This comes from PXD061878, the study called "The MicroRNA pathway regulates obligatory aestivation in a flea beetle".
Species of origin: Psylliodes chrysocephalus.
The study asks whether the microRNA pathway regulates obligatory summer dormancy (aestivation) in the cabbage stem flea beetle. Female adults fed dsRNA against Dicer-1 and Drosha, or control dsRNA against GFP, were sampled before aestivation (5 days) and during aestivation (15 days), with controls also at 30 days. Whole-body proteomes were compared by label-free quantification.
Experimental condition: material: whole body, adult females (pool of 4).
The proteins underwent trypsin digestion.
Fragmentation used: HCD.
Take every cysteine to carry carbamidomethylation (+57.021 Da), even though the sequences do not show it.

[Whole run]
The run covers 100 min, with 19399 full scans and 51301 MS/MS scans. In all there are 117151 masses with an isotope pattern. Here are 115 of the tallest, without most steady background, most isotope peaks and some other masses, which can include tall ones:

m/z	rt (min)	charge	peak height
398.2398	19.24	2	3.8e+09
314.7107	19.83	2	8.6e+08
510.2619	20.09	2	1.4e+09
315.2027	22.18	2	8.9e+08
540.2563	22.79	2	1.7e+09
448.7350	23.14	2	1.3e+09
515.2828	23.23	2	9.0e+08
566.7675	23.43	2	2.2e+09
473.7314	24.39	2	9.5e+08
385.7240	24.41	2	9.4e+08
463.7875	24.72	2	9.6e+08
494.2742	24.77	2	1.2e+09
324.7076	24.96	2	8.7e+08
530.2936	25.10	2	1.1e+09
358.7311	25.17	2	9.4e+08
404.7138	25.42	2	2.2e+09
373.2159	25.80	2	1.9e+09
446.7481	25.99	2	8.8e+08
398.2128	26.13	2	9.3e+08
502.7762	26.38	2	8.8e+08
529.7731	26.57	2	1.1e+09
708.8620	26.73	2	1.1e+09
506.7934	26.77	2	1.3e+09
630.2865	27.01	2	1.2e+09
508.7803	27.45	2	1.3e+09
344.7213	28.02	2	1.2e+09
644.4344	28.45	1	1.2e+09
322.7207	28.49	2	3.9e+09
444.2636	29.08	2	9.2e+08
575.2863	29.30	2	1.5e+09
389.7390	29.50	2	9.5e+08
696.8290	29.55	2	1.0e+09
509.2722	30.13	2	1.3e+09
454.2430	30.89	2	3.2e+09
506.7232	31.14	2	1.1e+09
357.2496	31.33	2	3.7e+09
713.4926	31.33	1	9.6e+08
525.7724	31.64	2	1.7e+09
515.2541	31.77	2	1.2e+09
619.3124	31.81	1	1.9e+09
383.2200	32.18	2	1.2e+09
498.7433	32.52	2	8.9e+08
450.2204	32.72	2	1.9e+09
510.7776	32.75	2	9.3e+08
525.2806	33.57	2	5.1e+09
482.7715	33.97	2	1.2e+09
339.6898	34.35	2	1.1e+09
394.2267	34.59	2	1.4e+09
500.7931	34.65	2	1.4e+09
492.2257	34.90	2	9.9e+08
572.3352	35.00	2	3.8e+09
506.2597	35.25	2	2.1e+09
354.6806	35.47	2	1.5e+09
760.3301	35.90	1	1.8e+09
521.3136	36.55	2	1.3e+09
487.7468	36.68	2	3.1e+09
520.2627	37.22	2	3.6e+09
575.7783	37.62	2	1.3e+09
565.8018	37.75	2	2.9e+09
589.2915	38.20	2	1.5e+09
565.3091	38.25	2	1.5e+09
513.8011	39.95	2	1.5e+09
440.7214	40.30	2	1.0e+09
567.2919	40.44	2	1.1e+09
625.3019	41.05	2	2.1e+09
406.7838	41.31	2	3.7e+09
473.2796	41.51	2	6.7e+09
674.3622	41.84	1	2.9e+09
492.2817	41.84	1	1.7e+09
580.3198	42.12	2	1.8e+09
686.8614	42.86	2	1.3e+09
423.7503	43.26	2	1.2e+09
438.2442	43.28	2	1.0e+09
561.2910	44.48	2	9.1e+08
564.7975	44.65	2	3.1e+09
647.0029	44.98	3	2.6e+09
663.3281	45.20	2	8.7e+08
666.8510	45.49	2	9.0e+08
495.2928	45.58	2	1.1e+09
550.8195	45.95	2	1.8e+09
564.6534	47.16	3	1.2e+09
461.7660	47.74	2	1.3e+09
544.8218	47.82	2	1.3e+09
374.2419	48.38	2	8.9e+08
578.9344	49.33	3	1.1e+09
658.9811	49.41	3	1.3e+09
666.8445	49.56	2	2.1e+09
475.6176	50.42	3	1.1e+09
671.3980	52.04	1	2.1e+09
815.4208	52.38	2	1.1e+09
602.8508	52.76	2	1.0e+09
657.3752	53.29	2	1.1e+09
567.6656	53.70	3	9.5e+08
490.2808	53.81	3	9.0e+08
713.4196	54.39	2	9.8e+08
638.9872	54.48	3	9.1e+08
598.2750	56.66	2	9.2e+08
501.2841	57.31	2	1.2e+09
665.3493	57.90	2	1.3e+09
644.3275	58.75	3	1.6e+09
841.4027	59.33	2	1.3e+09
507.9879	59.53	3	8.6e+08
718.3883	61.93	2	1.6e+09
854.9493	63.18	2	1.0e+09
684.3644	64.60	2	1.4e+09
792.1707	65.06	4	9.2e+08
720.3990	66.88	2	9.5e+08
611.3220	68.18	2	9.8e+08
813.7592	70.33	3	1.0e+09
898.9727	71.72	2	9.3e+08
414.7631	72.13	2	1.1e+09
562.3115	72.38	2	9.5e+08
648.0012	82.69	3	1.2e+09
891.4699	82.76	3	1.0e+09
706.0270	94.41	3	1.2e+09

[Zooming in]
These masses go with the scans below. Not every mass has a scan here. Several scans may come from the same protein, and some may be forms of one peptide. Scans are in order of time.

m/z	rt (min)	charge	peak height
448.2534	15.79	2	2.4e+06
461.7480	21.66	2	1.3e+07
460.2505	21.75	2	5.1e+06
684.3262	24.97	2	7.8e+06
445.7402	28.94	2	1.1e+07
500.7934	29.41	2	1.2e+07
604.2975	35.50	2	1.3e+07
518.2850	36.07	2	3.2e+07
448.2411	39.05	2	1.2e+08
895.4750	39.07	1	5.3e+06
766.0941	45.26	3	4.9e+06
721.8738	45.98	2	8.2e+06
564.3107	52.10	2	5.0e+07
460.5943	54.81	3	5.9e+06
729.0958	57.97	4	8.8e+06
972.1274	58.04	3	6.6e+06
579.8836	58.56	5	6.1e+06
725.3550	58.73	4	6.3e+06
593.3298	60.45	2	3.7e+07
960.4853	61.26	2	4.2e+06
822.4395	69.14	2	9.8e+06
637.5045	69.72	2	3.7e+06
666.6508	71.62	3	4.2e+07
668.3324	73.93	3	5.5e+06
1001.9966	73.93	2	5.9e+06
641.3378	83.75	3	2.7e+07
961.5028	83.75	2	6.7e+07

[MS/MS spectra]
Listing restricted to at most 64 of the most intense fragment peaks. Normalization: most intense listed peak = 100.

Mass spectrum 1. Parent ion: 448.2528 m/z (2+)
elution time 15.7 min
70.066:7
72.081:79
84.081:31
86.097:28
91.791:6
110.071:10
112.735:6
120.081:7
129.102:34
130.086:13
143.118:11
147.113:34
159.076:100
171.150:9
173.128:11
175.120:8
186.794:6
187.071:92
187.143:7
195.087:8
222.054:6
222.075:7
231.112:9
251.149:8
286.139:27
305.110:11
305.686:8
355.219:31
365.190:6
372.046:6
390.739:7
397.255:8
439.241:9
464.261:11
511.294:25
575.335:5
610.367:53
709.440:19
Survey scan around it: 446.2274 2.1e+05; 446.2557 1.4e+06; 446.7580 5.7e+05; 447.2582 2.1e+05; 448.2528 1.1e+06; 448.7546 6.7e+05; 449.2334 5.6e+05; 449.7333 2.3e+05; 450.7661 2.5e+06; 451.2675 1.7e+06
Identified fragments: 147.113 (y1 +K); 397.255 (y3 +HI); 511.294 (y4 +N); 610.367 (y5 +V); 305.686 (y5(2+)); 709.440 (y6 +V); 355.219 (y6(2+)); 390.739 (y7(2+) +A); 187.071 (b2 +DA); 286.139 (b3 +V); 129.102 (y1-H2O); 130.086 (y1-NH3); 159.076 (a2); 439.241 (precursor-H2O(2+)); 251.149 (int(HI)); 365.190 (int(NHI)); 464.261 (int(VNHI)); 72.081 (imm V); 84.081 (imm K-NH3); 86.097 (imm L/I); 110.071 (imm H)
Ranked matches:
  DAVVNHIK | high
Source protein: Acetyl-CoA carboxylase (PSYICH_LOCUS350, A0A9P0CJ11)

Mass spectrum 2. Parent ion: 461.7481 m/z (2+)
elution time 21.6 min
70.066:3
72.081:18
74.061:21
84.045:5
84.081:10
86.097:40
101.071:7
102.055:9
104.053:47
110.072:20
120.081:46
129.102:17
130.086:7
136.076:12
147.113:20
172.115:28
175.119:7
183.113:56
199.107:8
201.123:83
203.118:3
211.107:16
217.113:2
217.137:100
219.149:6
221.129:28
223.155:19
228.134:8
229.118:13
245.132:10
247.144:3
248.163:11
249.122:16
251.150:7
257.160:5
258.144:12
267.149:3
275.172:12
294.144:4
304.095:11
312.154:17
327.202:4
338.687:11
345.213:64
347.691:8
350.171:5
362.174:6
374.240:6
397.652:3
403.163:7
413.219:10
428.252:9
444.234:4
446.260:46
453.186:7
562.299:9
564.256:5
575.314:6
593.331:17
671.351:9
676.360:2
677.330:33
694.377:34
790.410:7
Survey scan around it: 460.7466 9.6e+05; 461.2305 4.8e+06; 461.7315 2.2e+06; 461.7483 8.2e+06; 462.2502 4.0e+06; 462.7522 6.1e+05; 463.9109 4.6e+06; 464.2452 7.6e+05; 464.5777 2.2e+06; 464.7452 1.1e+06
Identified fragments: 147.113 (y1 +K); 248.163 (y2 +T); 345.213 (y3 +P); 446.260 (y4 +T); 593.331 (y5 +F); 694.377 (y6 +T); 347.691 (y6(2+)); 229.118 (b2 +EV); 129.102 (y1-H2O); 130.086 (y1-NH3); 327.202 (y3-H2O); 428.252 (y4-H2O); 575.314 (y5-H2O); 676.360 (y6-H2O); 338.687 (y6-H2O(2+)); 211.107 (b2-H2O); 312.154 (b3-H2O); 102.055 (a1); 201.123 (a2); 199.107 (int(TP)); 221.129 (int(TF-CO)); 249.122 (int(TF)); 350.171 (int(TFT)); 70.066 (imm P); 72.081 (imm V); 74.061 (imm T); 84.045 (imm E-H2O); 84.081 (imm K-NH3); 120.081 (imm F)
Ranked matches:
  EVTFTPTK | high
Source protein: Acetyl-CoA carboxylase (PSYICH_LOCUS350, A0A9P0CJ11)

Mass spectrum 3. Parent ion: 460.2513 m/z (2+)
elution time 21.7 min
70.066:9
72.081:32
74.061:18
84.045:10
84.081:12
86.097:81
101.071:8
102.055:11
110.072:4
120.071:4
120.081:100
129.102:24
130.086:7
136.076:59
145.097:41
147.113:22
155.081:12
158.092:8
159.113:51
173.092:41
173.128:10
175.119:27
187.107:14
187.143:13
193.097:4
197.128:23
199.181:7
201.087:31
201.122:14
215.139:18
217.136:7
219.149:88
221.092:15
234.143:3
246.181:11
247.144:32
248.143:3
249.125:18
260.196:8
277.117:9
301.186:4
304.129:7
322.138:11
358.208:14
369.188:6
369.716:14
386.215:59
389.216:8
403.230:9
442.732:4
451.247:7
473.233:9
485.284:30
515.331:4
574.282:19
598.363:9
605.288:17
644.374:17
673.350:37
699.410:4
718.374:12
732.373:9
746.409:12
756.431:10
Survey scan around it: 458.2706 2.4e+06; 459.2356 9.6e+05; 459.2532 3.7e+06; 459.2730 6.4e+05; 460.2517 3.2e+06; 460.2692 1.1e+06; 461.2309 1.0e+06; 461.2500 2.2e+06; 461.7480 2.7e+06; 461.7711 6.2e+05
Identified fragments: 175.119 (y1 +R); 386.215 (y3 +PN); 485.284 (y4 +V); 598.363 (y5 +L); 699.410 (y6 +T); 756.431 (y7 +G); 221.092 (b2 +YG); 322.138 (b3 +T); 158.092 (y1-NH3); 369.188 (y3-NH3); 369.716 (y7-H2O(2+)); 304.129 (b3-H2O); 193.097 (a2); 451.247 (precursor-H2O(2+)); 70.066 (imm P); 72.081 (imm V); 74.061 (imm T); 86.097 (imm L/I); 136.076 (imm Y)
Ranked matches:
  YGTLVPNR | fairly high
Source protein: RRM domain-containing protein (PSYICH_LOCUS195, A0A9P0CDY3)

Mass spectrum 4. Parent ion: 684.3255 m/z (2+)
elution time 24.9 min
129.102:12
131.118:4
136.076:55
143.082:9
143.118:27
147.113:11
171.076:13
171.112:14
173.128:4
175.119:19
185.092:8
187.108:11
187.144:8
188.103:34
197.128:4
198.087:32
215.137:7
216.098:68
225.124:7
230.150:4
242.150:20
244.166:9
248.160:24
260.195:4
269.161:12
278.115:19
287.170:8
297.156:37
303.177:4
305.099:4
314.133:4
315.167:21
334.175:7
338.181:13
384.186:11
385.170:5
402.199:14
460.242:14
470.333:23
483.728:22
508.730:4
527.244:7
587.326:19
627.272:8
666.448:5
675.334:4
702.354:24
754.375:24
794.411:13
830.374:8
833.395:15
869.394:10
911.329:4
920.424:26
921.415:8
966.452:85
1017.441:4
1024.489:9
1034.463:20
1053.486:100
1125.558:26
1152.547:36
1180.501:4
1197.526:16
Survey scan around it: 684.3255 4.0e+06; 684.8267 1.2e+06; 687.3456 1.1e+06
Identified fragments: 175.119 (y1 +R); 338.181 (y2 +Y); 754.375 (y6); 869.394 (y7 +D); 966.452 (y8 +P); 483.728 (y8(2+)); 1053.486 (y9 +S); 527.244 (y9(2+)); 1152.547 (y10 +V); 216.098 (b2 +NT); 315.167 (b3 +V); 402.199 (b4 +S); 198.087 (b2-H2O); 297.156 (b3-H2O); 384.186 (b4-H2O); 385.170 (b4-NH3); 188.103 (a2); 287.170 (a3); 185.092 (int(SP)); 187.108 (int(VS)); 136.076 (imm Y)
Ranked matches:
  NTVSPDSSLEYR | high
Source protein: Uncharacterized protein (PSYICH_LOCUS5207, A0A9P0CP38)

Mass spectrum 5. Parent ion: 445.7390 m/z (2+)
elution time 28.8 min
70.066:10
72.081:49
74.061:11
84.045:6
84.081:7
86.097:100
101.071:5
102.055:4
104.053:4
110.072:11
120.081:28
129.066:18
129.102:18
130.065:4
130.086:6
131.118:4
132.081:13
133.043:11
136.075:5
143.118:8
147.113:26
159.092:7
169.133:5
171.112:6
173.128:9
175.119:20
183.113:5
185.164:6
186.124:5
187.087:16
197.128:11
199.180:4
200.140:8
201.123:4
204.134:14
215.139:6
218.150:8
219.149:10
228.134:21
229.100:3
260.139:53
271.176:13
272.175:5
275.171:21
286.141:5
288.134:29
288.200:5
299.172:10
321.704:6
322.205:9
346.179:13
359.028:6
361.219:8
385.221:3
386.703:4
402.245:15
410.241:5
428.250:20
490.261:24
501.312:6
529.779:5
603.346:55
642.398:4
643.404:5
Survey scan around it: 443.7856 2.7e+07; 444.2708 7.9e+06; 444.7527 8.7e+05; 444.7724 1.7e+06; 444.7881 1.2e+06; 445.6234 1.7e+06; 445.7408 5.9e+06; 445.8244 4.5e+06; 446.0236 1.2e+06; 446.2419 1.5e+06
Identified fragments: 175.119 (y1 +R); 361.219 (y3 +SV); 490.261 (y4 +E); 603.346 (y5 +I); 288.134 (b2 +TW); 386.703 (y6-NH3(2+)); 74.061 (a1); 260.139 (a2); 72.081 (imm V); 84.045 (imm E-H2O); 86.097 (imm L/I); 102.055 (imm E); 159.092 (imm W)
Ranked matches:
  TWIESVR | fairly high
Source protein: glutathione transferase (PSYICH_LOCUS5265, A0A9P0GAZ6)

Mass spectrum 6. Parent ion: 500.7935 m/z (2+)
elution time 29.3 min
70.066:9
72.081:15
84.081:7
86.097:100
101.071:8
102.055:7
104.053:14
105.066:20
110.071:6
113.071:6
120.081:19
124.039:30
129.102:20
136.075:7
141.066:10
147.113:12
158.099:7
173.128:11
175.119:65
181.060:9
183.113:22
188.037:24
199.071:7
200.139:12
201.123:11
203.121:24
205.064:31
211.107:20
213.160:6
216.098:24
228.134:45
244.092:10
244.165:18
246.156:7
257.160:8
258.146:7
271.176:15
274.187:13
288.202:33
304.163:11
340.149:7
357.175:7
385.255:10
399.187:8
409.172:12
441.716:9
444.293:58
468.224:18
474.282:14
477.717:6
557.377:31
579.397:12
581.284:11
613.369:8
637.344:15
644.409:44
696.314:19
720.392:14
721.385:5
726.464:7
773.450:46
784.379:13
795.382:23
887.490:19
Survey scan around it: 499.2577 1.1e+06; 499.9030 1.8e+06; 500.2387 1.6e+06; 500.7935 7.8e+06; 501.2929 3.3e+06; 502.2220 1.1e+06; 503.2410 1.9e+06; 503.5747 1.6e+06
Identified fragments: 175.119 (y1 +R); 274.187 (y2 +V); 444.293 (y4 +GI); 557.377 (y5 +I); 644.409 (y6 +S); 773.450 (y7 +E); 887.490 (y8 +N); 228.134 (b2 +LN); 357.175 (b3 +E); 257.160 (y2-NH3); 211.107 (b2-NH3); 340.149 (b3-NH3); 200.139 (a2); 173.128 (int(SI-CO)); 183.113 (int(SI-H2O)); 201.123 (int(SI)); 213.160 (int(IV)); 216.098 (int(NE-CO)); 244.092 (int(NE)); 258.146 (int(SIG)); 72.081 (imm V); 86.097 (imm L/I); 102.055 (imm E)
Ranked matches:
  LNESIGIVR | high
Source protein: glutathione transferase (PSYICH_LOCUS5265, A0A9P0GAZ6)

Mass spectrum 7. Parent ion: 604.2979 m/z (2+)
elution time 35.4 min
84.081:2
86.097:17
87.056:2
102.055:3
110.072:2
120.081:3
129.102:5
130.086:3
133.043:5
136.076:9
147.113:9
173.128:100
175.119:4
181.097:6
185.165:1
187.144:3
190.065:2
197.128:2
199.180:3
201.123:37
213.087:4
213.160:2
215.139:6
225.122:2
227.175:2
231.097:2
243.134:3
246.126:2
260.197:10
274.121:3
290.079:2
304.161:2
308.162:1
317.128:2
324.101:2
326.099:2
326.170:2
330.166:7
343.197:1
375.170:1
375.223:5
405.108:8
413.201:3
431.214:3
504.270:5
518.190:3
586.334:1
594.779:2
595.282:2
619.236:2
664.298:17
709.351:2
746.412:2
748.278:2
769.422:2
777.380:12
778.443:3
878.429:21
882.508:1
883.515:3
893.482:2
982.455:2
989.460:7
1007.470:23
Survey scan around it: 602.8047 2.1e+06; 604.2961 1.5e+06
Identified fragments: 147.113 (y1 +K); 260.197 (y2 +I); 375.223 (y3 +D); 504.270 (y4 +E); 664.298 (y5 +C); 777.380 (y6 +L); 878.429 (y7 +T); 1007.470 (y8 +E); 201.123 (b2 +SL); 330.166 (b3 +E); 431.214 (b4 +T); 129.102 (y1-H2O); 130.086 (y1-NH3); 989.460 (y8-H2O); 413.201 (b4-H2O); 173.128 (a2); 187.144 (int(TL-CO)); 197.128 (int(TL-H2O)); 213.087 (int(ET-H2O)); 215.139 (int(TL)); 225.122 (int(LE-H2O)); 231.097 (int(ET)); 243.134 (int(LE)); 246.126 (int(LC-CO)); 274.121 (int(LC)); 290.079 (int(CE)); 375.170 (int(TLC)); 405.108 (int(CED)); 518.190 (int(LCED)); 84.081 (imm K-NH3); 86.097 (imm L/I); 102.055 (imm E); 133.043 (imm C(cam))
Ranked matches:
  SLETLCEDIK | high
Source protein: Uncharacterized protein (PSYICH_LOCUS5207, A0A9P0CP38)

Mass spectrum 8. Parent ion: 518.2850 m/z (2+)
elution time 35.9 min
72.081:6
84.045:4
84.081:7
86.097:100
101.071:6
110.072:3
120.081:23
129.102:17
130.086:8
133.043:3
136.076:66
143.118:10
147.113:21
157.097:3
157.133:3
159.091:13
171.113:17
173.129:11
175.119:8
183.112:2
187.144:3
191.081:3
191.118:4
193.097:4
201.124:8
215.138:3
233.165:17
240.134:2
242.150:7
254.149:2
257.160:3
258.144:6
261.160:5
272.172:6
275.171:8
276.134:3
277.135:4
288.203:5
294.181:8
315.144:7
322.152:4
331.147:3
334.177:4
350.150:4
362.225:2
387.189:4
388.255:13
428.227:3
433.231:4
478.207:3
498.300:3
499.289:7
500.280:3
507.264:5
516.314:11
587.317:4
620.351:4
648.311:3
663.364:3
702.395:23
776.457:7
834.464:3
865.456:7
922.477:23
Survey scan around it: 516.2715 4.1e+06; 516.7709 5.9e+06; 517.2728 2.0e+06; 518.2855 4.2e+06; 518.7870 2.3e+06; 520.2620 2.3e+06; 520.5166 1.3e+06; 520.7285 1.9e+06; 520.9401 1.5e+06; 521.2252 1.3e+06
Identified fragments: 147.113 (y1 +K); 275.171 (y2 +Q); 388.255 (y3 +L); 516.314 (y4 +Q); 702.395 (y5 +W); 865.456 (y6 +Y); 433.231 (y6(2+)); 922.477 (y7 +G); 171.113 (b2 +LG); 334.177 (b3 +Y); 648.311 (b5 +WQ); 129.102 (y1-H2O); 130.086 (y1-NH3); 257.160 (y2-H2O); 258.144 (y2-NH3); 498.300 (y4-H2O); 499.289 (y4-NH3); 143.118 (a2); 242.150 (int(QL)); 315.144 (int(WQ)); 322.152 (int(YW-CO)); 350.150 (int(YW)); 428.227 (int(WQL)); 478.207 (int(YWQ)); 84.045 (imm Q-NH3); 84.081 (imm K-NH3); 86.097 (imm L/I); 101.071 (imm Q); 136.076 (imm Y); 159.091 (imm W)
Ranked matches:
  LGYWQLQK | high
Source protein: Uncharacterized protein (PSYICH_LOCUS5207, A0A9P0CP38)

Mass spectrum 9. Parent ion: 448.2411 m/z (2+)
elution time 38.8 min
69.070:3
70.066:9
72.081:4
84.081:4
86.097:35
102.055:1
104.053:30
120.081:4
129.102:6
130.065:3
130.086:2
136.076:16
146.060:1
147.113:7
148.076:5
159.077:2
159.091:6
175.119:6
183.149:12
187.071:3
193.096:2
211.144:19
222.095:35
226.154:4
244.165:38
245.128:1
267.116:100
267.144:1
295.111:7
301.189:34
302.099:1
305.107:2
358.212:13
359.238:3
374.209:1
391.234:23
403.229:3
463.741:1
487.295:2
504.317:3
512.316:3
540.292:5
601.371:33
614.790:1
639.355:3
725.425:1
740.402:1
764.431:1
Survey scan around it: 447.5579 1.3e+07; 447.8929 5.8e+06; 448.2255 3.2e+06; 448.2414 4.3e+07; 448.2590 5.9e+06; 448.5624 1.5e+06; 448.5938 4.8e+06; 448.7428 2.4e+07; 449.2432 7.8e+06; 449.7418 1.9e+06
Identified fragments: 147.113 (y1 +K); 244.165 (y2 +P); 391.234 (y3 +F); 504.317 (y4 +I); 601.371 (y5 +P); 301.189 (y5(2+)); 764.431 (y6 +Y); 295.111 (b2 +MY); 129.102 (y1-H2O); 130.086 (y1-NH3); 226.154 (y2-H2O); 374.209 (y3-NH3); 487.295 (y4-NH3); 267.116 (a2); 183.149 (int(PI-CO)); 211.144 (int(PI)); 245.128 (int(FP)); 358.212 (int(PIF)); 70.066 (imm P); 84.081 (imm K-NH3); 86.097 (imm L/I); 104.053 (imm M); 120.081 (imm F); 136.076 (imm Y)
Ranked matches:
  MYPIFPK | high
Source protein: NADH dehydrogenase [ubiquinone] 1 beta subcomplex subunit 1 (PSYICH_LOCUS6183, A0A9P0CPG6)
Further peaks fit a co-eluting peptide: IGEDWTVHLDR (3+), giving 175.119 (y1); 403.229 (y3); 540.292 (y4); 639.355 (y5); 740.402 (y6)

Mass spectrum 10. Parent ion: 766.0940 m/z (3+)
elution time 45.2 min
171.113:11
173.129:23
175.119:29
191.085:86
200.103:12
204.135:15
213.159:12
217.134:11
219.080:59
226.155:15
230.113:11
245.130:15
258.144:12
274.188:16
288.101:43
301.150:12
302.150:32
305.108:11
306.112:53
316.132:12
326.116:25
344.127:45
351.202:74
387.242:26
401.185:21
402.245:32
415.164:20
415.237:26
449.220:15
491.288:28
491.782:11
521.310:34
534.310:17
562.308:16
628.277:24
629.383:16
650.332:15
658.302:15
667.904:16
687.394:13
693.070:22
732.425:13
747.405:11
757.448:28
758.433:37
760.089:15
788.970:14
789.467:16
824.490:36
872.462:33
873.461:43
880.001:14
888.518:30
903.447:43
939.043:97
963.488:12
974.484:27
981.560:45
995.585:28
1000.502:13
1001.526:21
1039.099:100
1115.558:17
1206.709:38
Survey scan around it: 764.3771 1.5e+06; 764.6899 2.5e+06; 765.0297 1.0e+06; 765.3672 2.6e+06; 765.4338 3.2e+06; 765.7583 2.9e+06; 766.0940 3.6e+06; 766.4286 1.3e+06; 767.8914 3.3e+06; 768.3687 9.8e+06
Identified fragments: 981.560 (y9); 491.288 (y9(2+)); 1206.709 (y11 +PK); 667.904 (y12(2+) +K); 732.425 (y13(2+) +E); 788.970 (y14(2+) +I); 824.490 (y15(2+) +A); 888.518 (y16(2+) +Q); 939.043 (y17(2+) +T); 995.585 (y18(2+) +I); 1039.099 (y19(2+) +S); 693.070 (y19(3+)); 219.080 (b2 +SM); 306.112 (b3 +S); 258.144 (y2-H2O); 880.001 (y16-NH3(2+)); 288.101 (b3-H2O); 401.185 (b4-H2O); 191.085 (a2); 760.089 (precursor-NH3(3+)); 171.113 (int(LG)); 200.103 (int(QA)); 213.159 (int(VL)); 226.155 (int(KP)); 230.113 (int(TQ)); 301.150 (int(TQA)); 789.467 (y14(2+) 13C)
Ranked matches:
  SMSITQAIEKPKPPEVLGLEK isolated at M+1 | high
Source protein: Acetyl-CoA carboxylase (PSYICH_LOCUS350, A0A9P0CJ11)

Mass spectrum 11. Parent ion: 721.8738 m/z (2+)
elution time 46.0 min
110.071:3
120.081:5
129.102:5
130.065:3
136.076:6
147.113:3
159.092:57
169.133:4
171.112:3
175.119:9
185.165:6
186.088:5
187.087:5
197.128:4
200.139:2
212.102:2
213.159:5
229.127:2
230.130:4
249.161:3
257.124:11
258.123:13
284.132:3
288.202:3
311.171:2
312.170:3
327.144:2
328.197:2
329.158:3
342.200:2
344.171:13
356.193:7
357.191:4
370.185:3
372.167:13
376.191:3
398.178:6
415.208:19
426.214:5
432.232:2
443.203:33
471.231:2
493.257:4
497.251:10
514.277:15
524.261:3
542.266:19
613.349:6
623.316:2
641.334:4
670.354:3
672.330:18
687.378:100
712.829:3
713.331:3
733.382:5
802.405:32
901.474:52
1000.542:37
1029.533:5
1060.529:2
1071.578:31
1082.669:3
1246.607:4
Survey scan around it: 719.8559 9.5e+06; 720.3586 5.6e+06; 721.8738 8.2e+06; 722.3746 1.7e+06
Identified fragments: 175.119 (y1 +R); 376.191 (y3 +NS); 687.378 (y6 +PTI); 802.405 (y7 +D); 901.474 (y8 +V); 1000.542 (y9 +V); 1071.578 (y10 +A); 186.088 (b3 +GGA); 372.167 (b4 +W); 443.203 (b5 +A); 641.334 (b7 +VV); 670.354 (y6-NH3); 524.261 (b6-H2O); 344.171 (a4); 415.208 (a5); 613.349 (a7); 171.112 (int(AV)); 230.130 (int(AW-CO)); 258.123 (int(AW)); 329.158 (int(AWA)); 357.191 (int(WAV)); 159.092 (imm W)
Ranked matches:
  GGAWAVVDPTINSR | high
Source protein: Acetyl-CoA carboxylase (PSYICH_LOCUS350, A0A9P0CJ11)
Further peaks fit a co-eluting peptide: VPGENNVGMIAWR (2+), giving 197.128 (b2); 432.232 (y3); 733.382 (y6); 1060.529 (y9); 1246.607 (y11)

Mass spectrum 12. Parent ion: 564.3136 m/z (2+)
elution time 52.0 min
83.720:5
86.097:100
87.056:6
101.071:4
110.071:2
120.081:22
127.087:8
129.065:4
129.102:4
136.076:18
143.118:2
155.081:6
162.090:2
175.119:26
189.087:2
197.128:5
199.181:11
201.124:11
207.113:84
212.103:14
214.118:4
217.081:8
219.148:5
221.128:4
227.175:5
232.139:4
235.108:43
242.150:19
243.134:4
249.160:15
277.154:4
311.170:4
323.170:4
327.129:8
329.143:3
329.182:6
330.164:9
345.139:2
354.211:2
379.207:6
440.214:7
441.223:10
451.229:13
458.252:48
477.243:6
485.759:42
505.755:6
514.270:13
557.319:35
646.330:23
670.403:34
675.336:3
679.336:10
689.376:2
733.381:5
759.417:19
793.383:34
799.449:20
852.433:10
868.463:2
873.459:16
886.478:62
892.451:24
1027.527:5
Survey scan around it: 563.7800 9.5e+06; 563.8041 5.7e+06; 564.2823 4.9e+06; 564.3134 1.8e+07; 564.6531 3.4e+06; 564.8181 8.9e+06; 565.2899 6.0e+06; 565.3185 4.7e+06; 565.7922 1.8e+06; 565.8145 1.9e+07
Identified fragments: 175.119 (y1 +R); 458.252 (y3 +PW); 557.319 (y4 +V); 670.403 (y5 +I); 799.449 (y6 +E); 886.478 (y7 +S); 129.065 (b2 +GA); 242.150 (b3 +I); 329.182 (b4 +S); 441.223 (y3-NH3); 868.463 (y7-H2O); 311.170 (b4-H2O); 440.214 (b5-H2O); 101.071 (a2); 189.087 (int(SE-CO)); 197.128 (int(VP)); 201.124 (int(IS)); 217.081 (int(SE)); 243.134 (int(EI)); 330.164 (int(ISE)); 86.097 (imm L/I)
Ranked matches:
  GAISEIVPWR | high
Source protein: Acetyl-CoA carboxylase (PSYICH_LOCUS350, A0A9P0CJ11)

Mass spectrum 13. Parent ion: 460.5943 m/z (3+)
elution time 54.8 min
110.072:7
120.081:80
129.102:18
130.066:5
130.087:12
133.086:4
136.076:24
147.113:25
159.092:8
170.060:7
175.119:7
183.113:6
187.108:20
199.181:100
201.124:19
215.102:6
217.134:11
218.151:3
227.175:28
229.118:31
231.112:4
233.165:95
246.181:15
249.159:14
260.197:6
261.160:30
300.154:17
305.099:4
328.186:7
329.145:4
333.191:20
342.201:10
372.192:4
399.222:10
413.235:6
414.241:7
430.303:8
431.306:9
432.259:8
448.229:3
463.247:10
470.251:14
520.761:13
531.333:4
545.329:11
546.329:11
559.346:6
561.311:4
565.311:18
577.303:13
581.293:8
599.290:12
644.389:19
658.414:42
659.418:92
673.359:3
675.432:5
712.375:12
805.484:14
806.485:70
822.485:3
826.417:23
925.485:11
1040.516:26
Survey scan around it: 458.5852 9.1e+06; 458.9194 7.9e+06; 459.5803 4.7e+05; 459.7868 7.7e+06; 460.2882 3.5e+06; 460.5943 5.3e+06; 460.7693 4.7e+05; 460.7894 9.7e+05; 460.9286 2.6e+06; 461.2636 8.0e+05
Identified fragments: 147.113 (y1 +K); 333.191 (y2 +W); 470.251 (y3 +H); 599.290 (y4 +E); 300.154 (y4(2+)); 712.375 (y5 +L); 826.417 (y6 +N); 925.485 (y7 +V); 463.247 (y7(2+)); 1040.516 (y8 +D); 520.761 (y8(2+)); 577.303 (y9(2+) +I); 227.175 (b2 +LL); 129.102 (y1-H2O); 130.087 (y1-NH3); 199.181 (a2); 328.186 (int(IDV)); 329.145 (int(DVN)); 342.201 (int(LID)); 110.072 (imm H); 159.092 (imm W)
Ranked matches:
  LLIDVNLEHWK | high
Source protein: RNA-binding protein 25 (PSYICH_LOCUS531, A0A9P0G6B7)

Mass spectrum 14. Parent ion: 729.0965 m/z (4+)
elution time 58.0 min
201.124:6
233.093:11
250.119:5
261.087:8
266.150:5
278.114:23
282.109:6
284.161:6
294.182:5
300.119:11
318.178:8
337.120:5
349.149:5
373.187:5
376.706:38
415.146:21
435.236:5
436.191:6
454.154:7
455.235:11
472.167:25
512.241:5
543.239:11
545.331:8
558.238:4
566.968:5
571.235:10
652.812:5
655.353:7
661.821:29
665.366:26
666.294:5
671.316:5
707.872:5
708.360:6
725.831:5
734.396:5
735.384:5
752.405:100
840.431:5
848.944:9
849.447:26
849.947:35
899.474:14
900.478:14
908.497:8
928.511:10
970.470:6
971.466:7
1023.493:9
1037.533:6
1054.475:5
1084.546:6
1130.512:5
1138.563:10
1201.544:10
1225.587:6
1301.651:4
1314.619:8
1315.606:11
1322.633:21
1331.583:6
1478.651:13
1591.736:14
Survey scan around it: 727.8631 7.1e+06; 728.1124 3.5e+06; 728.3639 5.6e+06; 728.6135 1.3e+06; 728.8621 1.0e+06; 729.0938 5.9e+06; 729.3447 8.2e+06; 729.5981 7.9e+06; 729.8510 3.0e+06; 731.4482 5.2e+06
Identified fragments: 318.178 (y3 +GNK); 455.235 (y4 +H); 655.353 (y6 +SL); 752.405 (y7 +P); 376.706 (y7(2+)); 908.497 (y9 +GV); 1225.587 (y12 +SDD); 1322.633 (y13 +P); 661.821 (y13(2+)); 278.114 (b2 +YN); 349.149 (b3 +A); 1331.583 (b11); 666.294 (b11(2+)); 1478.651 (b12 +F); 1591.736 (b13 +I); 734.396 (y7-H2O); 735.384 (y7-NH3); 652.812 (y13-H2O(2+)); 261.087 (b2-NH3); 250.119 (a2); 201.124 (int(SL)); 266.150 (int(VPS-H2O)); 282.109 (int(PSD-H2O)); 284.161 (int(VPS)); 300.119 (int(PSD)); 415.146 (int(PSDD)); 435.236 (int(PSLH)); 472.167 (int(PSDDG)); 571.235 (int(PSDDGV))
Ranked matches:
  YNACLWLHSDAFIPSDDGVPSLHGNK | fairly high
Source protein: Uncharacterized protein (PSYICH_LOCUS7876, A0A9P0CSJ1)

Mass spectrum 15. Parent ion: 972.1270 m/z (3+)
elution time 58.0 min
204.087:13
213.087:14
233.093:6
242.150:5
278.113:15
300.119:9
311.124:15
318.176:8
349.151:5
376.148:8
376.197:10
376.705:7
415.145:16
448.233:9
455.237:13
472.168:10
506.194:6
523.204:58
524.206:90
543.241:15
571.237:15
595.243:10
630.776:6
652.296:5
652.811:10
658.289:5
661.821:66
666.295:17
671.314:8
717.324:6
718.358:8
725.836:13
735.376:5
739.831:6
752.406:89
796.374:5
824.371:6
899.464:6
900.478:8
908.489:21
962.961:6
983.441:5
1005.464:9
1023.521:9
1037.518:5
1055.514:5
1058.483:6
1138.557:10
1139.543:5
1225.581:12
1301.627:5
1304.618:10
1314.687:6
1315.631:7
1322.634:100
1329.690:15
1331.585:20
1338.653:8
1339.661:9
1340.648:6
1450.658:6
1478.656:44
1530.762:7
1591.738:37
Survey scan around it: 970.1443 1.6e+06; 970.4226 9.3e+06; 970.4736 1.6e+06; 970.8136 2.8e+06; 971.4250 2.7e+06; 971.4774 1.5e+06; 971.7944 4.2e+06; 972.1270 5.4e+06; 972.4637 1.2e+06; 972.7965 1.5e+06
Identified fragments: 318.176 (y3 +GNK); 455.237 (y4 +H); 752.406 (y7 +PSL); 376.705 (y7(2+)); 908.489 (y9 +GV); 1023.521 (y10 +D); 1138.557 (y11 +D); 1225.581 (y12 +S); 1322.634 (y13 +P); 661.821 (y13(2+)); 718.358 (y14(2+) +I); 278.113 (b2 +YN); 349.151 (b3 +A); 1058.483 (b8); 630.776 (b10(2+) +SD); 1331.585 (b11 +A); 666.295 (b11(2+)); 1478.656 (b12 +F); 739.831 (b12(2+)); 1591.738 (b13 +I); 796.374 (b13(2+)); 735.376 (y7-NH3); 1304.618 (y13-H2O); 652.811 (y13-H2O(2+)); 1450.658 (a12); 300.119 (int(PSD)); 415.145 (int(PSDD)); 472.168 (int(PSDDG)); 571.237 (int(PSDDGV))
Ranked matches:
  YNACLWLHSDAFIPSDDGVPSLHGNK isolated at M+1 | high
Source protein: Uncharacterized protein (PSYICH_LOCUS7876, A0A9P0CSJ1)

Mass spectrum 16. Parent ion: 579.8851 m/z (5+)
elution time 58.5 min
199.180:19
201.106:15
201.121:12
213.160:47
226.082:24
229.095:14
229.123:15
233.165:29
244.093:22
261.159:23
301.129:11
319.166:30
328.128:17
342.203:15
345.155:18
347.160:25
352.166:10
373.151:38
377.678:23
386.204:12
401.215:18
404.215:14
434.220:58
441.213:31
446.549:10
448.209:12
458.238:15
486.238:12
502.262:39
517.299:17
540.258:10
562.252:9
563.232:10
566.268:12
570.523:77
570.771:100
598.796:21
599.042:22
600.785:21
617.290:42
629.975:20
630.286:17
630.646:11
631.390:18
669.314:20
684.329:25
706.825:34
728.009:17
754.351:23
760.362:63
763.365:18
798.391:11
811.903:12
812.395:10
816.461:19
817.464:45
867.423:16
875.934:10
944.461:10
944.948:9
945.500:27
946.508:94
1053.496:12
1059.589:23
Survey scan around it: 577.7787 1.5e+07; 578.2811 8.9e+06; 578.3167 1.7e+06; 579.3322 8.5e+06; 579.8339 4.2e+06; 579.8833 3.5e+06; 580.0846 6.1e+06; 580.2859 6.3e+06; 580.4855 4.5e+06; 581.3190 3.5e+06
Identified fragments: 401.215 (y3 +PER); 502.262 (y4 +T); 617.290 (y5 +D); 754.351 (y6 +H); 377.678 (y6(2+)); 434.220 (y7(2+) +L); 1053.496 (y9 +AD); 600.785 (y10(2+) +F); 669.314 (y11(2+) +H); 446.549 (y11(3+)); 811.903 (y14(2+) +VSV); 875.934 (y15(2+) +Q); 944.461 (y16(2+) +H); 629.975 (y16(3+)); 684.329 (y17(3+) +Y); 728.009 (y18(3+) +M); 244.093 (b2 +EN); 226.082 (b2-H2O); 373.151 (b3-H2O); 486.238 (b4-H2O)
Ranked matches:
  ENFLLPMYHQVSVHFADLHDTPER | high
Source protein: Acetyl-CoA carboxylase (PSYICH_LOCUS350, A0A9P0CJ11)
Further peaks fit a co-eluting peptide: VLEWLIEQK (2+), giving 213.160 (b2); 342.203 (b3); 404.215 (y3); 517.299 (y4); 816.461 (y6); 945.500 (y7)

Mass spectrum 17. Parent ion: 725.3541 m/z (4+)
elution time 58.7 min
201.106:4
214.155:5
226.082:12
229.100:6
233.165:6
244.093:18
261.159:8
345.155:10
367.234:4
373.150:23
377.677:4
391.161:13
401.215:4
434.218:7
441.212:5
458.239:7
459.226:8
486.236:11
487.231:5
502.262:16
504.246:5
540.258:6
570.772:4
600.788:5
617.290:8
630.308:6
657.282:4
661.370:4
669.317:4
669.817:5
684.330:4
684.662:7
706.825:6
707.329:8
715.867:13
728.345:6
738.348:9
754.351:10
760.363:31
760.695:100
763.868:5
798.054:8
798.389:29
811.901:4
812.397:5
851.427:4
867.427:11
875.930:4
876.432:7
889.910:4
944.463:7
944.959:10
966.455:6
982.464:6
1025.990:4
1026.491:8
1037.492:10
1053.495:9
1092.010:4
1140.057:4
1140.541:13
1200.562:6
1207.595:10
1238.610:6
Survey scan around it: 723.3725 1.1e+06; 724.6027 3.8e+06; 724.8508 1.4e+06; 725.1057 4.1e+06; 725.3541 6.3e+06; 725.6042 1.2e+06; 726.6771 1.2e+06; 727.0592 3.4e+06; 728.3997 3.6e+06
Identified fragments: 401.215 (y3 +PER); 502.262 (y4 +T); 617.290 (y5 +D); 754.351 (y6 +H); 377.677 (y6(2+)); 867.427 (y7 +L); 434.218 (y7(2+)); 982.464 (y8 +D); 1053.495 (y9 +A); 1200.562 (y10 +F); 600.788 (y10(2+)); 669.317 (y11(2+) +H); 811.901 (y14(2+) +VSV); 875.930 (y15(2+) +Q); 944.463 (y16(2+) +H); 1025.990 (y17(2+) +Y); 684.330 (y17(3+)); 798.054 (y20(3+) +LPM); 244.093 (b2 +EN); 391.161 (b3 +F); 504.246 (b4 +L); 1140.057 (b19(2+)); 226.082 (b2-H2O); 373.150 (b3-H2O); 486.236 (b4-H2O); 657.282 (int(PMYHQ)); 669.817 (y11(2+) 13C); 684.662 (y17(3+) 13C); 798.389 (y20(3+) 13C); 812.397 (y14(2+) 13C); 876.432 (y15(2+) 13C); 944.959 (y16(2+) 13C); 1026.491 (y17(2+) 13C)
Ranked matches:
  ENFLLPMYHQVSVHFADLHDTPER isolated at M+3 | high
Source protein: Acetyl-CoA carboxylase (PSYICH_LOCUS350, A0A9P0CJ11)

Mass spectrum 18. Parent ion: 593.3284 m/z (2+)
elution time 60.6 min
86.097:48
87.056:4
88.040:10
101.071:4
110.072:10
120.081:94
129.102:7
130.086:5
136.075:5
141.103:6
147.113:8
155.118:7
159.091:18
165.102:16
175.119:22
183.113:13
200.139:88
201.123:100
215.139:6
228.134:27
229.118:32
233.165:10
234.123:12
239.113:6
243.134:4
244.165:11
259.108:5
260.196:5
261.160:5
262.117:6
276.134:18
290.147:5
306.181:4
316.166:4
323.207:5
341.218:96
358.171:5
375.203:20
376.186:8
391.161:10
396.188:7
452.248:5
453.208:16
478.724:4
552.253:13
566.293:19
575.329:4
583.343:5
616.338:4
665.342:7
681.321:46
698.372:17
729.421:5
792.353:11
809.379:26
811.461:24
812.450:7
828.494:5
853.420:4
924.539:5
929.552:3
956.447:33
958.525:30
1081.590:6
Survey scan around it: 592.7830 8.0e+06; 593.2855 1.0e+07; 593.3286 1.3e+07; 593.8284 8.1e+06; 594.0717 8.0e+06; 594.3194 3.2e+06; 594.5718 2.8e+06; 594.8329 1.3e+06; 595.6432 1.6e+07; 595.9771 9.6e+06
Identified fragments: 147.113 (y1 +K); 244.165 (y2 +P); 341.218 (y3 +P); 583.343 (y5 +IE); 698.372 (y6 +D); 811.461 (y7 +L); 958.525 (y8 +F); 228.134 (b2 +NL); 375.203 (b3 +F); 129.102 (y1-H2O); 130.086 (y1-NH3); 323.207 (y3-H2O); 452.248 (y4-H2O); 87.056 (a1); 200.139 (a2); 201.123 (int(LD-CO)); 215.139 (int(IE-CO)); 229.118 (int(LD)); 233.165 (int(LF-CO)); 243.134 (int(IE)); 261.160 (int(LF)); 376.186 (int(FLD)); 86.097 (imm L/I); 88.040 (imm D); 120.081 (imm F)
Ranked matches:
  NLFLDIEPPK | fairly high
  NFLLDIEPPK | very low
Source protein: Uncharacterized protein (PSYICH_LOCUS7876, A0A9P0CSJ1)

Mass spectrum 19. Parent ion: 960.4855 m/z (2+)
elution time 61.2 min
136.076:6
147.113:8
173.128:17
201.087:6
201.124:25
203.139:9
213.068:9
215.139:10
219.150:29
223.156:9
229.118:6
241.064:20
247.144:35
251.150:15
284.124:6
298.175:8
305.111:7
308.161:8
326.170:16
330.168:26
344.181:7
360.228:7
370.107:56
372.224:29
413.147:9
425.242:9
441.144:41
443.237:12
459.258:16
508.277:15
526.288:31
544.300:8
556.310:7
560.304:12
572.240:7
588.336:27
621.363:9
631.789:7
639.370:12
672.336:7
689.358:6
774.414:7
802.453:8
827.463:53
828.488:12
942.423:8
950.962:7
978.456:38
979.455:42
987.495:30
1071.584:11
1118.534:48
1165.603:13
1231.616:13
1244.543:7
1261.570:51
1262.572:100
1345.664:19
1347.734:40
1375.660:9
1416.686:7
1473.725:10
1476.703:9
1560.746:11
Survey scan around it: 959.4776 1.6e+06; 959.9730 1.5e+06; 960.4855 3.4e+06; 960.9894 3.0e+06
Identified fragments: 147.113 (y1 +K); 978.456 (y9); 1261.570 (y12 +PAD); 201.124 (b2 +TV); 330.168 (b3 +E); 544.300 (b5 +LT); 1244.543 (y12-NH3); 425.242 (b4-H2O); 526.288 (b5-H2O); 639.370 (b6-H2O); 173.128 (a2); 950.962 (precursor-NH3(2+)); 284.124 (int(PAD)); 326.170 (int(ELT-H2O)); 344.181 (int(ELT)); 979.455 (y9 13C); 1262.572 (y12 13C)
Ranked matches:
  TVELTLPADPANFDSEAK isolated at M+2 | medium
Source protein: Acetyl-CoA carboxylase (PSYICH_LOCUS350, A0A9P0CJ11), if the peptide is right

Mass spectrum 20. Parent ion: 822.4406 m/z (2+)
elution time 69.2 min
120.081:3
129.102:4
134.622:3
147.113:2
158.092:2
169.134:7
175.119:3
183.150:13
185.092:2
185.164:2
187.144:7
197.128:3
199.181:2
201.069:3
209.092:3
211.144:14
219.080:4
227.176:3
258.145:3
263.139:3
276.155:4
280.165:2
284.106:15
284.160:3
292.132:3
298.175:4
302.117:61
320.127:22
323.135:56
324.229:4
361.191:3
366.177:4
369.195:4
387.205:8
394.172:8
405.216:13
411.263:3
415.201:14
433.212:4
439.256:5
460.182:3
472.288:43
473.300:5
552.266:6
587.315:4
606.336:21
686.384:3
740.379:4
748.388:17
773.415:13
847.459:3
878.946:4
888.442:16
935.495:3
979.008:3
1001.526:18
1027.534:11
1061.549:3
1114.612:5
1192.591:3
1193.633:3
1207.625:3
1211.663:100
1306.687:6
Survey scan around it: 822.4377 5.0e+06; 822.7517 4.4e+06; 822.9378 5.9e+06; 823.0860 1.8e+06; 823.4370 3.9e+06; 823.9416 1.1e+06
Identified fragments: 175.119 (y1 +R); 472.288 (y4 +PIS); 587.315 (y5 +D); 686.384 (y6 +V); 773.415 (y7 +S); 888.442 (y8 +D); 1001.526 (y9 +I); 1114.612 (y10 +I); 1211.663 (y11 +P); 606.336 (y11(2+)); 219.080 (b2 +MS); 320.127 (b3 +T); 433.212 (b4 +I); 158.092 (y1-NH3); 201.069 (b2-H2O); 302.117 (b3-H2O); 415.201 (b4-H2O); 292.132 (a3); 405.216 (a4); 183.150 (int(IP-CO)); 199.181 (int(II-CO)); 211.144 (int(IP)); 227.176 (int(II)); 280.165 (int(PIS-H2O)); 298.175 (int(PIS)); 324.229 (int(IPI)); 439.256 (int(PIID))
Ranked matches:
  MSTIPIIDSVDPISR | high
Source protein: Acetyl-CoA carboxylase (PSYICH_LOCUS350, A0A9P0CJ11)

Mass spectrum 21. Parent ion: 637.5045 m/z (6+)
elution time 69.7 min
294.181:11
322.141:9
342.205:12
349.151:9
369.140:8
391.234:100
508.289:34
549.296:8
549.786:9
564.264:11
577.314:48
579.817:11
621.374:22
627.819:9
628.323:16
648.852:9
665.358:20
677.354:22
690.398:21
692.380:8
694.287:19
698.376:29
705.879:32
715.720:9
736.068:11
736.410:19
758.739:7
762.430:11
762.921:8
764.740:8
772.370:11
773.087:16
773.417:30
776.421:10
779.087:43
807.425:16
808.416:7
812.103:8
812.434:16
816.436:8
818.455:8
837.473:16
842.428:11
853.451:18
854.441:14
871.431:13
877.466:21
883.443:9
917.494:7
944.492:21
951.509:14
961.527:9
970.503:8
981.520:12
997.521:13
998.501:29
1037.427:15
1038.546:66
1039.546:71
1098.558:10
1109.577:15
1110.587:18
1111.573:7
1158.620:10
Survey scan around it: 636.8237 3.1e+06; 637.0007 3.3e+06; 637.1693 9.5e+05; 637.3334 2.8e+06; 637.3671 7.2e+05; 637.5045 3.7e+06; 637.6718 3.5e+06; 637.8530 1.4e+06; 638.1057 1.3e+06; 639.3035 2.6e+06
Identified fragments: 818.455 (y7); 981.520 (y8 +Y); 853.451 (y15(2+)); 917.494 (y16(2+) +K); 807.425 (y21(3+)); 772.370 (b6); 871.431 (b7 +V); 970.503 (b8 +V); 1098.558 (b9 +Q); 549.786 (b9(2+)); 883.443 (b14-H2O(2+))
Ranked matches:
  WDKNEVVVQWIEEQLSKPANESIIYHNIHAVK isolated at M+3 | fairly high
Source protein: Acetyl-CoA carboxylase (PSYICH_LOCUS350, A0A9P0CJ11)

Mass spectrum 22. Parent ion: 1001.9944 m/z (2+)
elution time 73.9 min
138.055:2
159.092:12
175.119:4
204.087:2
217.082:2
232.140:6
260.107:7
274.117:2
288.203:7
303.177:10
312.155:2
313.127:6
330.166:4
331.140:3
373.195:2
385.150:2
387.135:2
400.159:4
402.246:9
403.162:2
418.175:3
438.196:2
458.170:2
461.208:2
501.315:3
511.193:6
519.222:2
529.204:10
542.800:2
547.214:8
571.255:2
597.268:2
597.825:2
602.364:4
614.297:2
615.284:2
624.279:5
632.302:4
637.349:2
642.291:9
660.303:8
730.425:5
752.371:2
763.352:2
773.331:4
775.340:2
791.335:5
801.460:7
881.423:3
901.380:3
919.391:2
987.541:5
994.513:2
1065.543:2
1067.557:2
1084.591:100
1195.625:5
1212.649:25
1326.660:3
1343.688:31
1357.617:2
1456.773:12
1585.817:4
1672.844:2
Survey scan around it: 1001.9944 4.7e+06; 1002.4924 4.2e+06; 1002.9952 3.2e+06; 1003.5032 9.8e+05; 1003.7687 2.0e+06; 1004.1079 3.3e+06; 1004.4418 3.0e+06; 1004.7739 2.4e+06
Identified fragments: 175.119 (y1 +R); 232.140 (y2 +G); 303.177 (y3 +A); 402.246 (y4 +V); 501.315 (y5 +V); 602.364 (y6 +T); 730.425 (y7 +Q); 801.460 (y8 +A); 987.541 (y9 +W); 1084.591 (y10 +P); 542.800 (y10(2+)); 1212.649 (y11 +Q); 1343.688 (y12 +M); 1456.773 (y13 +I); 1585.817 (y14 +E); 1672.844 (y15 +S); 331.140 (b3 +GSW); 418.175 (b4 +S); 547.214 (b5 +E); 660.303 (b6 +I); 791.335 (b7 +M); 919.391 (b8 +Q); 1067.557 (y10-NH3); 1195.625 (y11-NH3); 597.825 (y11-H2O(2+)); 1326.660 (y12-NH3); 313.127 (b3-H2O); 400.159 (b4-H2O); 529.204 (b5-H2O); 642.291 (b6-H2O); 773.331 (b7-H2O); 901.380 (b8-H2O); 519.222 (a5); 632.302 (a6); 217.082 (int(SE)); 260.107 (int(MQ)); 274.117 (int(SW)); 312.155 (int(SEI-H2O)); 330.166 (int(SEI)); 385.150 (int(WSE-H2O)); 403.162 (int(WSE)); 461.208 (int(SEIM)); 159.092 (imm W)
Ranked matches:
  GSWSEIMQPWAQTVVAGR | high
Source protein: Acetyl-CoA carboxylase (PSYICH_LOCUS350, A0A9P0CJ11)

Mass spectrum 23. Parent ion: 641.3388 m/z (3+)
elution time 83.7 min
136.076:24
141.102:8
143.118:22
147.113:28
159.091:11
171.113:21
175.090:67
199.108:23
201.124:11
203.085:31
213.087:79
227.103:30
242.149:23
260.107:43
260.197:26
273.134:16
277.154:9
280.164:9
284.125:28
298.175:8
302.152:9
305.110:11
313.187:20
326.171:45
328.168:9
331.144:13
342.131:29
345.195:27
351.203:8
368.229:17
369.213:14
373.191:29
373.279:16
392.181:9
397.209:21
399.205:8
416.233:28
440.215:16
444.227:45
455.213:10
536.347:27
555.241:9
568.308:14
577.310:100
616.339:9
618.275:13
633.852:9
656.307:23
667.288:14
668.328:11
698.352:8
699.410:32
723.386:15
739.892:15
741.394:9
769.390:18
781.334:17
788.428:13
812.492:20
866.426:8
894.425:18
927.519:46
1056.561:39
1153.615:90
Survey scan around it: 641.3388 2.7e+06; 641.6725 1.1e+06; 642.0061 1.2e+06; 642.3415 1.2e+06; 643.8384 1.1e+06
Identified fragments: 147.113 (y1 +K); 260.197 (y2 +I); 373.279 (y3 +L); 536.347 (y4 +Y); 699.410 (y5 +Y); 812.492 (y6 +L); 927.519 (y7 +D); 1056.561 (y8 +E); 1153.615 (y9 +P); 577.310 (y9(2+)); 633.852 (y10(2+) +L); 739.892 (y12(2+) +PD); 203.085 (b2 +AM); 260.107 (b3 +G); 373.191 (b4 +L); 444.227 (b5 +A); 656.307 (b7 +PD); 769.390 (b8 +L); 568.308 (y9-H2O(2+)); 175.090 (a2); 345.195 (a4); 416.233 (a5); 741.394 (a8); 143.118 (int(GL-CO)); 171.113 (int(GL)); 199.108 (int(PE-CO)); 213.087 (int(PD)); 227.103 (int(PE)); 242.149 (int(GLA)); 277.154 (int(LY)); 284.125 (int(APD)); 302.152 (int(MGL)); 326.171 (int(PDL)); 342.131 (int(PED)); 392.181 (int(DLY)); 397.209 (int(LAPD)); 440.215 (int(LYY)); 455.213 (int(DLPE)); 555.241 (int(DLYY)); 618.275 (int(PEDLY)); 667.288 (int(PDLPED)); 136.076 (imm Y)
Ranked matches:
  AMGLAPDLPEDLYYLIK | high
Source protein: Small ribosomal subunit protein uS15 (PSYICH_LOCUS7398, A0A9P0CWC8)

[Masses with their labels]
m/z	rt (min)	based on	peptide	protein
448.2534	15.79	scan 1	DAVVNHIK	Acetyl-CoA carboxylase (A0A9P0CJ11)
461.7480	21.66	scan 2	EVTFTPTK	Acetyl-CoA carboxylase (A0A9P0CJ11)
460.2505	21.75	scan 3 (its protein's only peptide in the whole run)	YGTLVPNR	RRM domain-containing protein (A0A9P0CDY3) (rests on one peptide)
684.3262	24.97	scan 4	NTVSPDSSLEYR	Uncharacterized protein (A0A9P0CP38)
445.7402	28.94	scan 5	TWIESVR	glutathione transferase (A0A9P0GAZ6)
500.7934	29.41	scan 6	LNESIGIVR	glutathione transferase (A0A9P0GAZ6)
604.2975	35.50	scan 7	SLETLCEDIK	Uncharacterized protein (A0A9P0CP38)
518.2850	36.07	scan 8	LGYWQLQK	Uncharacterized protein (A0A9P0CP38)
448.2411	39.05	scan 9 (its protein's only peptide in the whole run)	MYPIFPK	NADH dehydrogenase [ubiquinone] 1 beta subcomplex subunit 1 (A0A9P0CPG6) (rests on one peptide)
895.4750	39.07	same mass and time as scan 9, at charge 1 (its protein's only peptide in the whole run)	MYPIFPK	NADH dehydrogenase [ubiquinone] 1 beta subcomplex subunit 1 (A0A9P0CPG6) (rests on one peptide)
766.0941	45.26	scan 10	SMSITQAIEKPKPPEVLGLEK isolated at M+1	Acetyl-CoA carboxylase (A0A9P0CJ11)
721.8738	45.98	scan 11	GGAWAVVDPTINSR	Acetyl-CoA carboxylase (A0A9P0CJ11)
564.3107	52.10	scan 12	GAISEIVPWR	Acetyl-CoA carboxylase (A0A9P0CJ11)
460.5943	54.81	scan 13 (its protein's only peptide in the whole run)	LLIDVNLEHWK	RNA-binding protein 25 (A0A9P0G6B7) (rests on one peptide)
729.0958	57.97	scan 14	YNACLWLHSDAFIPSDDGVPSLHGNK	Uncharacterized protein (A0A9P0CSJ1)
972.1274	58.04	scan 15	YNACLWLHSDAFIPSDDGVPSLHGNK isolated at M+1	Uncharacterized protein (A0A9P0CSJ1)
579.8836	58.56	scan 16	ENFLLPMYHQVSVHFADLHDTPER	Acetyl-CoA carboxylase (A0A9P0CJ11)
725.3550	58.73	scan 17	ENFLLPMYHQVSVHFADLHDTPER isolated at M+3	Acetyl-CoA carboxylase (A0A9P0CJ11)
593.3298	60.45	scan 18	NLFLDIEPPK	Uncharacterized protein (A0A9P0CSJ1)
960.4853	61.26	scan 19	TVELTLPADPANFDSEAK isolated at M+2 (uncertain)	Acetyl-CoA carboxylase (A0A9P0CJ11), if the peptide is right
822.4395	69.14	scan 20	MSTIPIIDSVDPISR	Acetyl-CoA carboxylase (A0A9P0CJ11)
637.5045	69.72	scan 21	WDKNEVVVQWIEEQLSKPANESIIYHNIHAVK isolated at M+3	Acetyl-CoA carboxylase (A0A9P0CJ11)
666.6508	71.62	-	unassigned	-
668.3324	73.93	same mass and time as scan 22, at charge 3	GSWSEIMQPWAQTVVAGR	Acetyl-CoA carboxylase (A0A9P0CJ11)
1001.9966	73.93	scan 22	GSWSEIMQPWAQTVVAGR	Acetyl-CoA carboxylase (A0A9P0CJ11)
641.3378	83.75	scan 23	AMGLAPDLPEDLYYLIK	Small ribosomal subunit protein uS15 (A0A9P0CWC8)
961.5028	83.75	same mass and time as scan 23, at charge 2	AMGLAPDLPEDLYYLIK	Small ribosomal subunit protein uS15 (A0A9P0CWC8)

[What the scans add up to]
- Scans 1, 2, 10, 11, 12, 16, 17, 20, 21 and 22: 9 peptides of Acetyl-CoA carboxylase (PSYICH_LOCUS350, A0A9P0CJ11). These scans cover residues 1976-1998, 2027-2044, 2159-2172, 2243-2263, 2269-2292, 2297-2306, 2361-2392 and 2394-2401 of its 2444 residues. Scan 19 may belong here too.
- Scans 4, 7 and 8: 3 peptides of Uncharacterized protein (PSYICH_LOCUS5207, A0A9P0CP38). These scans cover residues 42-53, 62-71 and 98-105 of its 176 residues.
- Scans 5 and 6: 2 peptides of glutathione transferase (PSYICH_LOCUS5265, A0A9P0GAZ6). These scans cover residues 65-73 and 194-200 of its 229 residues.
- Scans 14, 15 and 18: 2 peptides of Uncharacterized protein (PSYICH_LOCUS7876, A0A9P0CSJ1). These scans cover residues 69-104 of its 150 residues.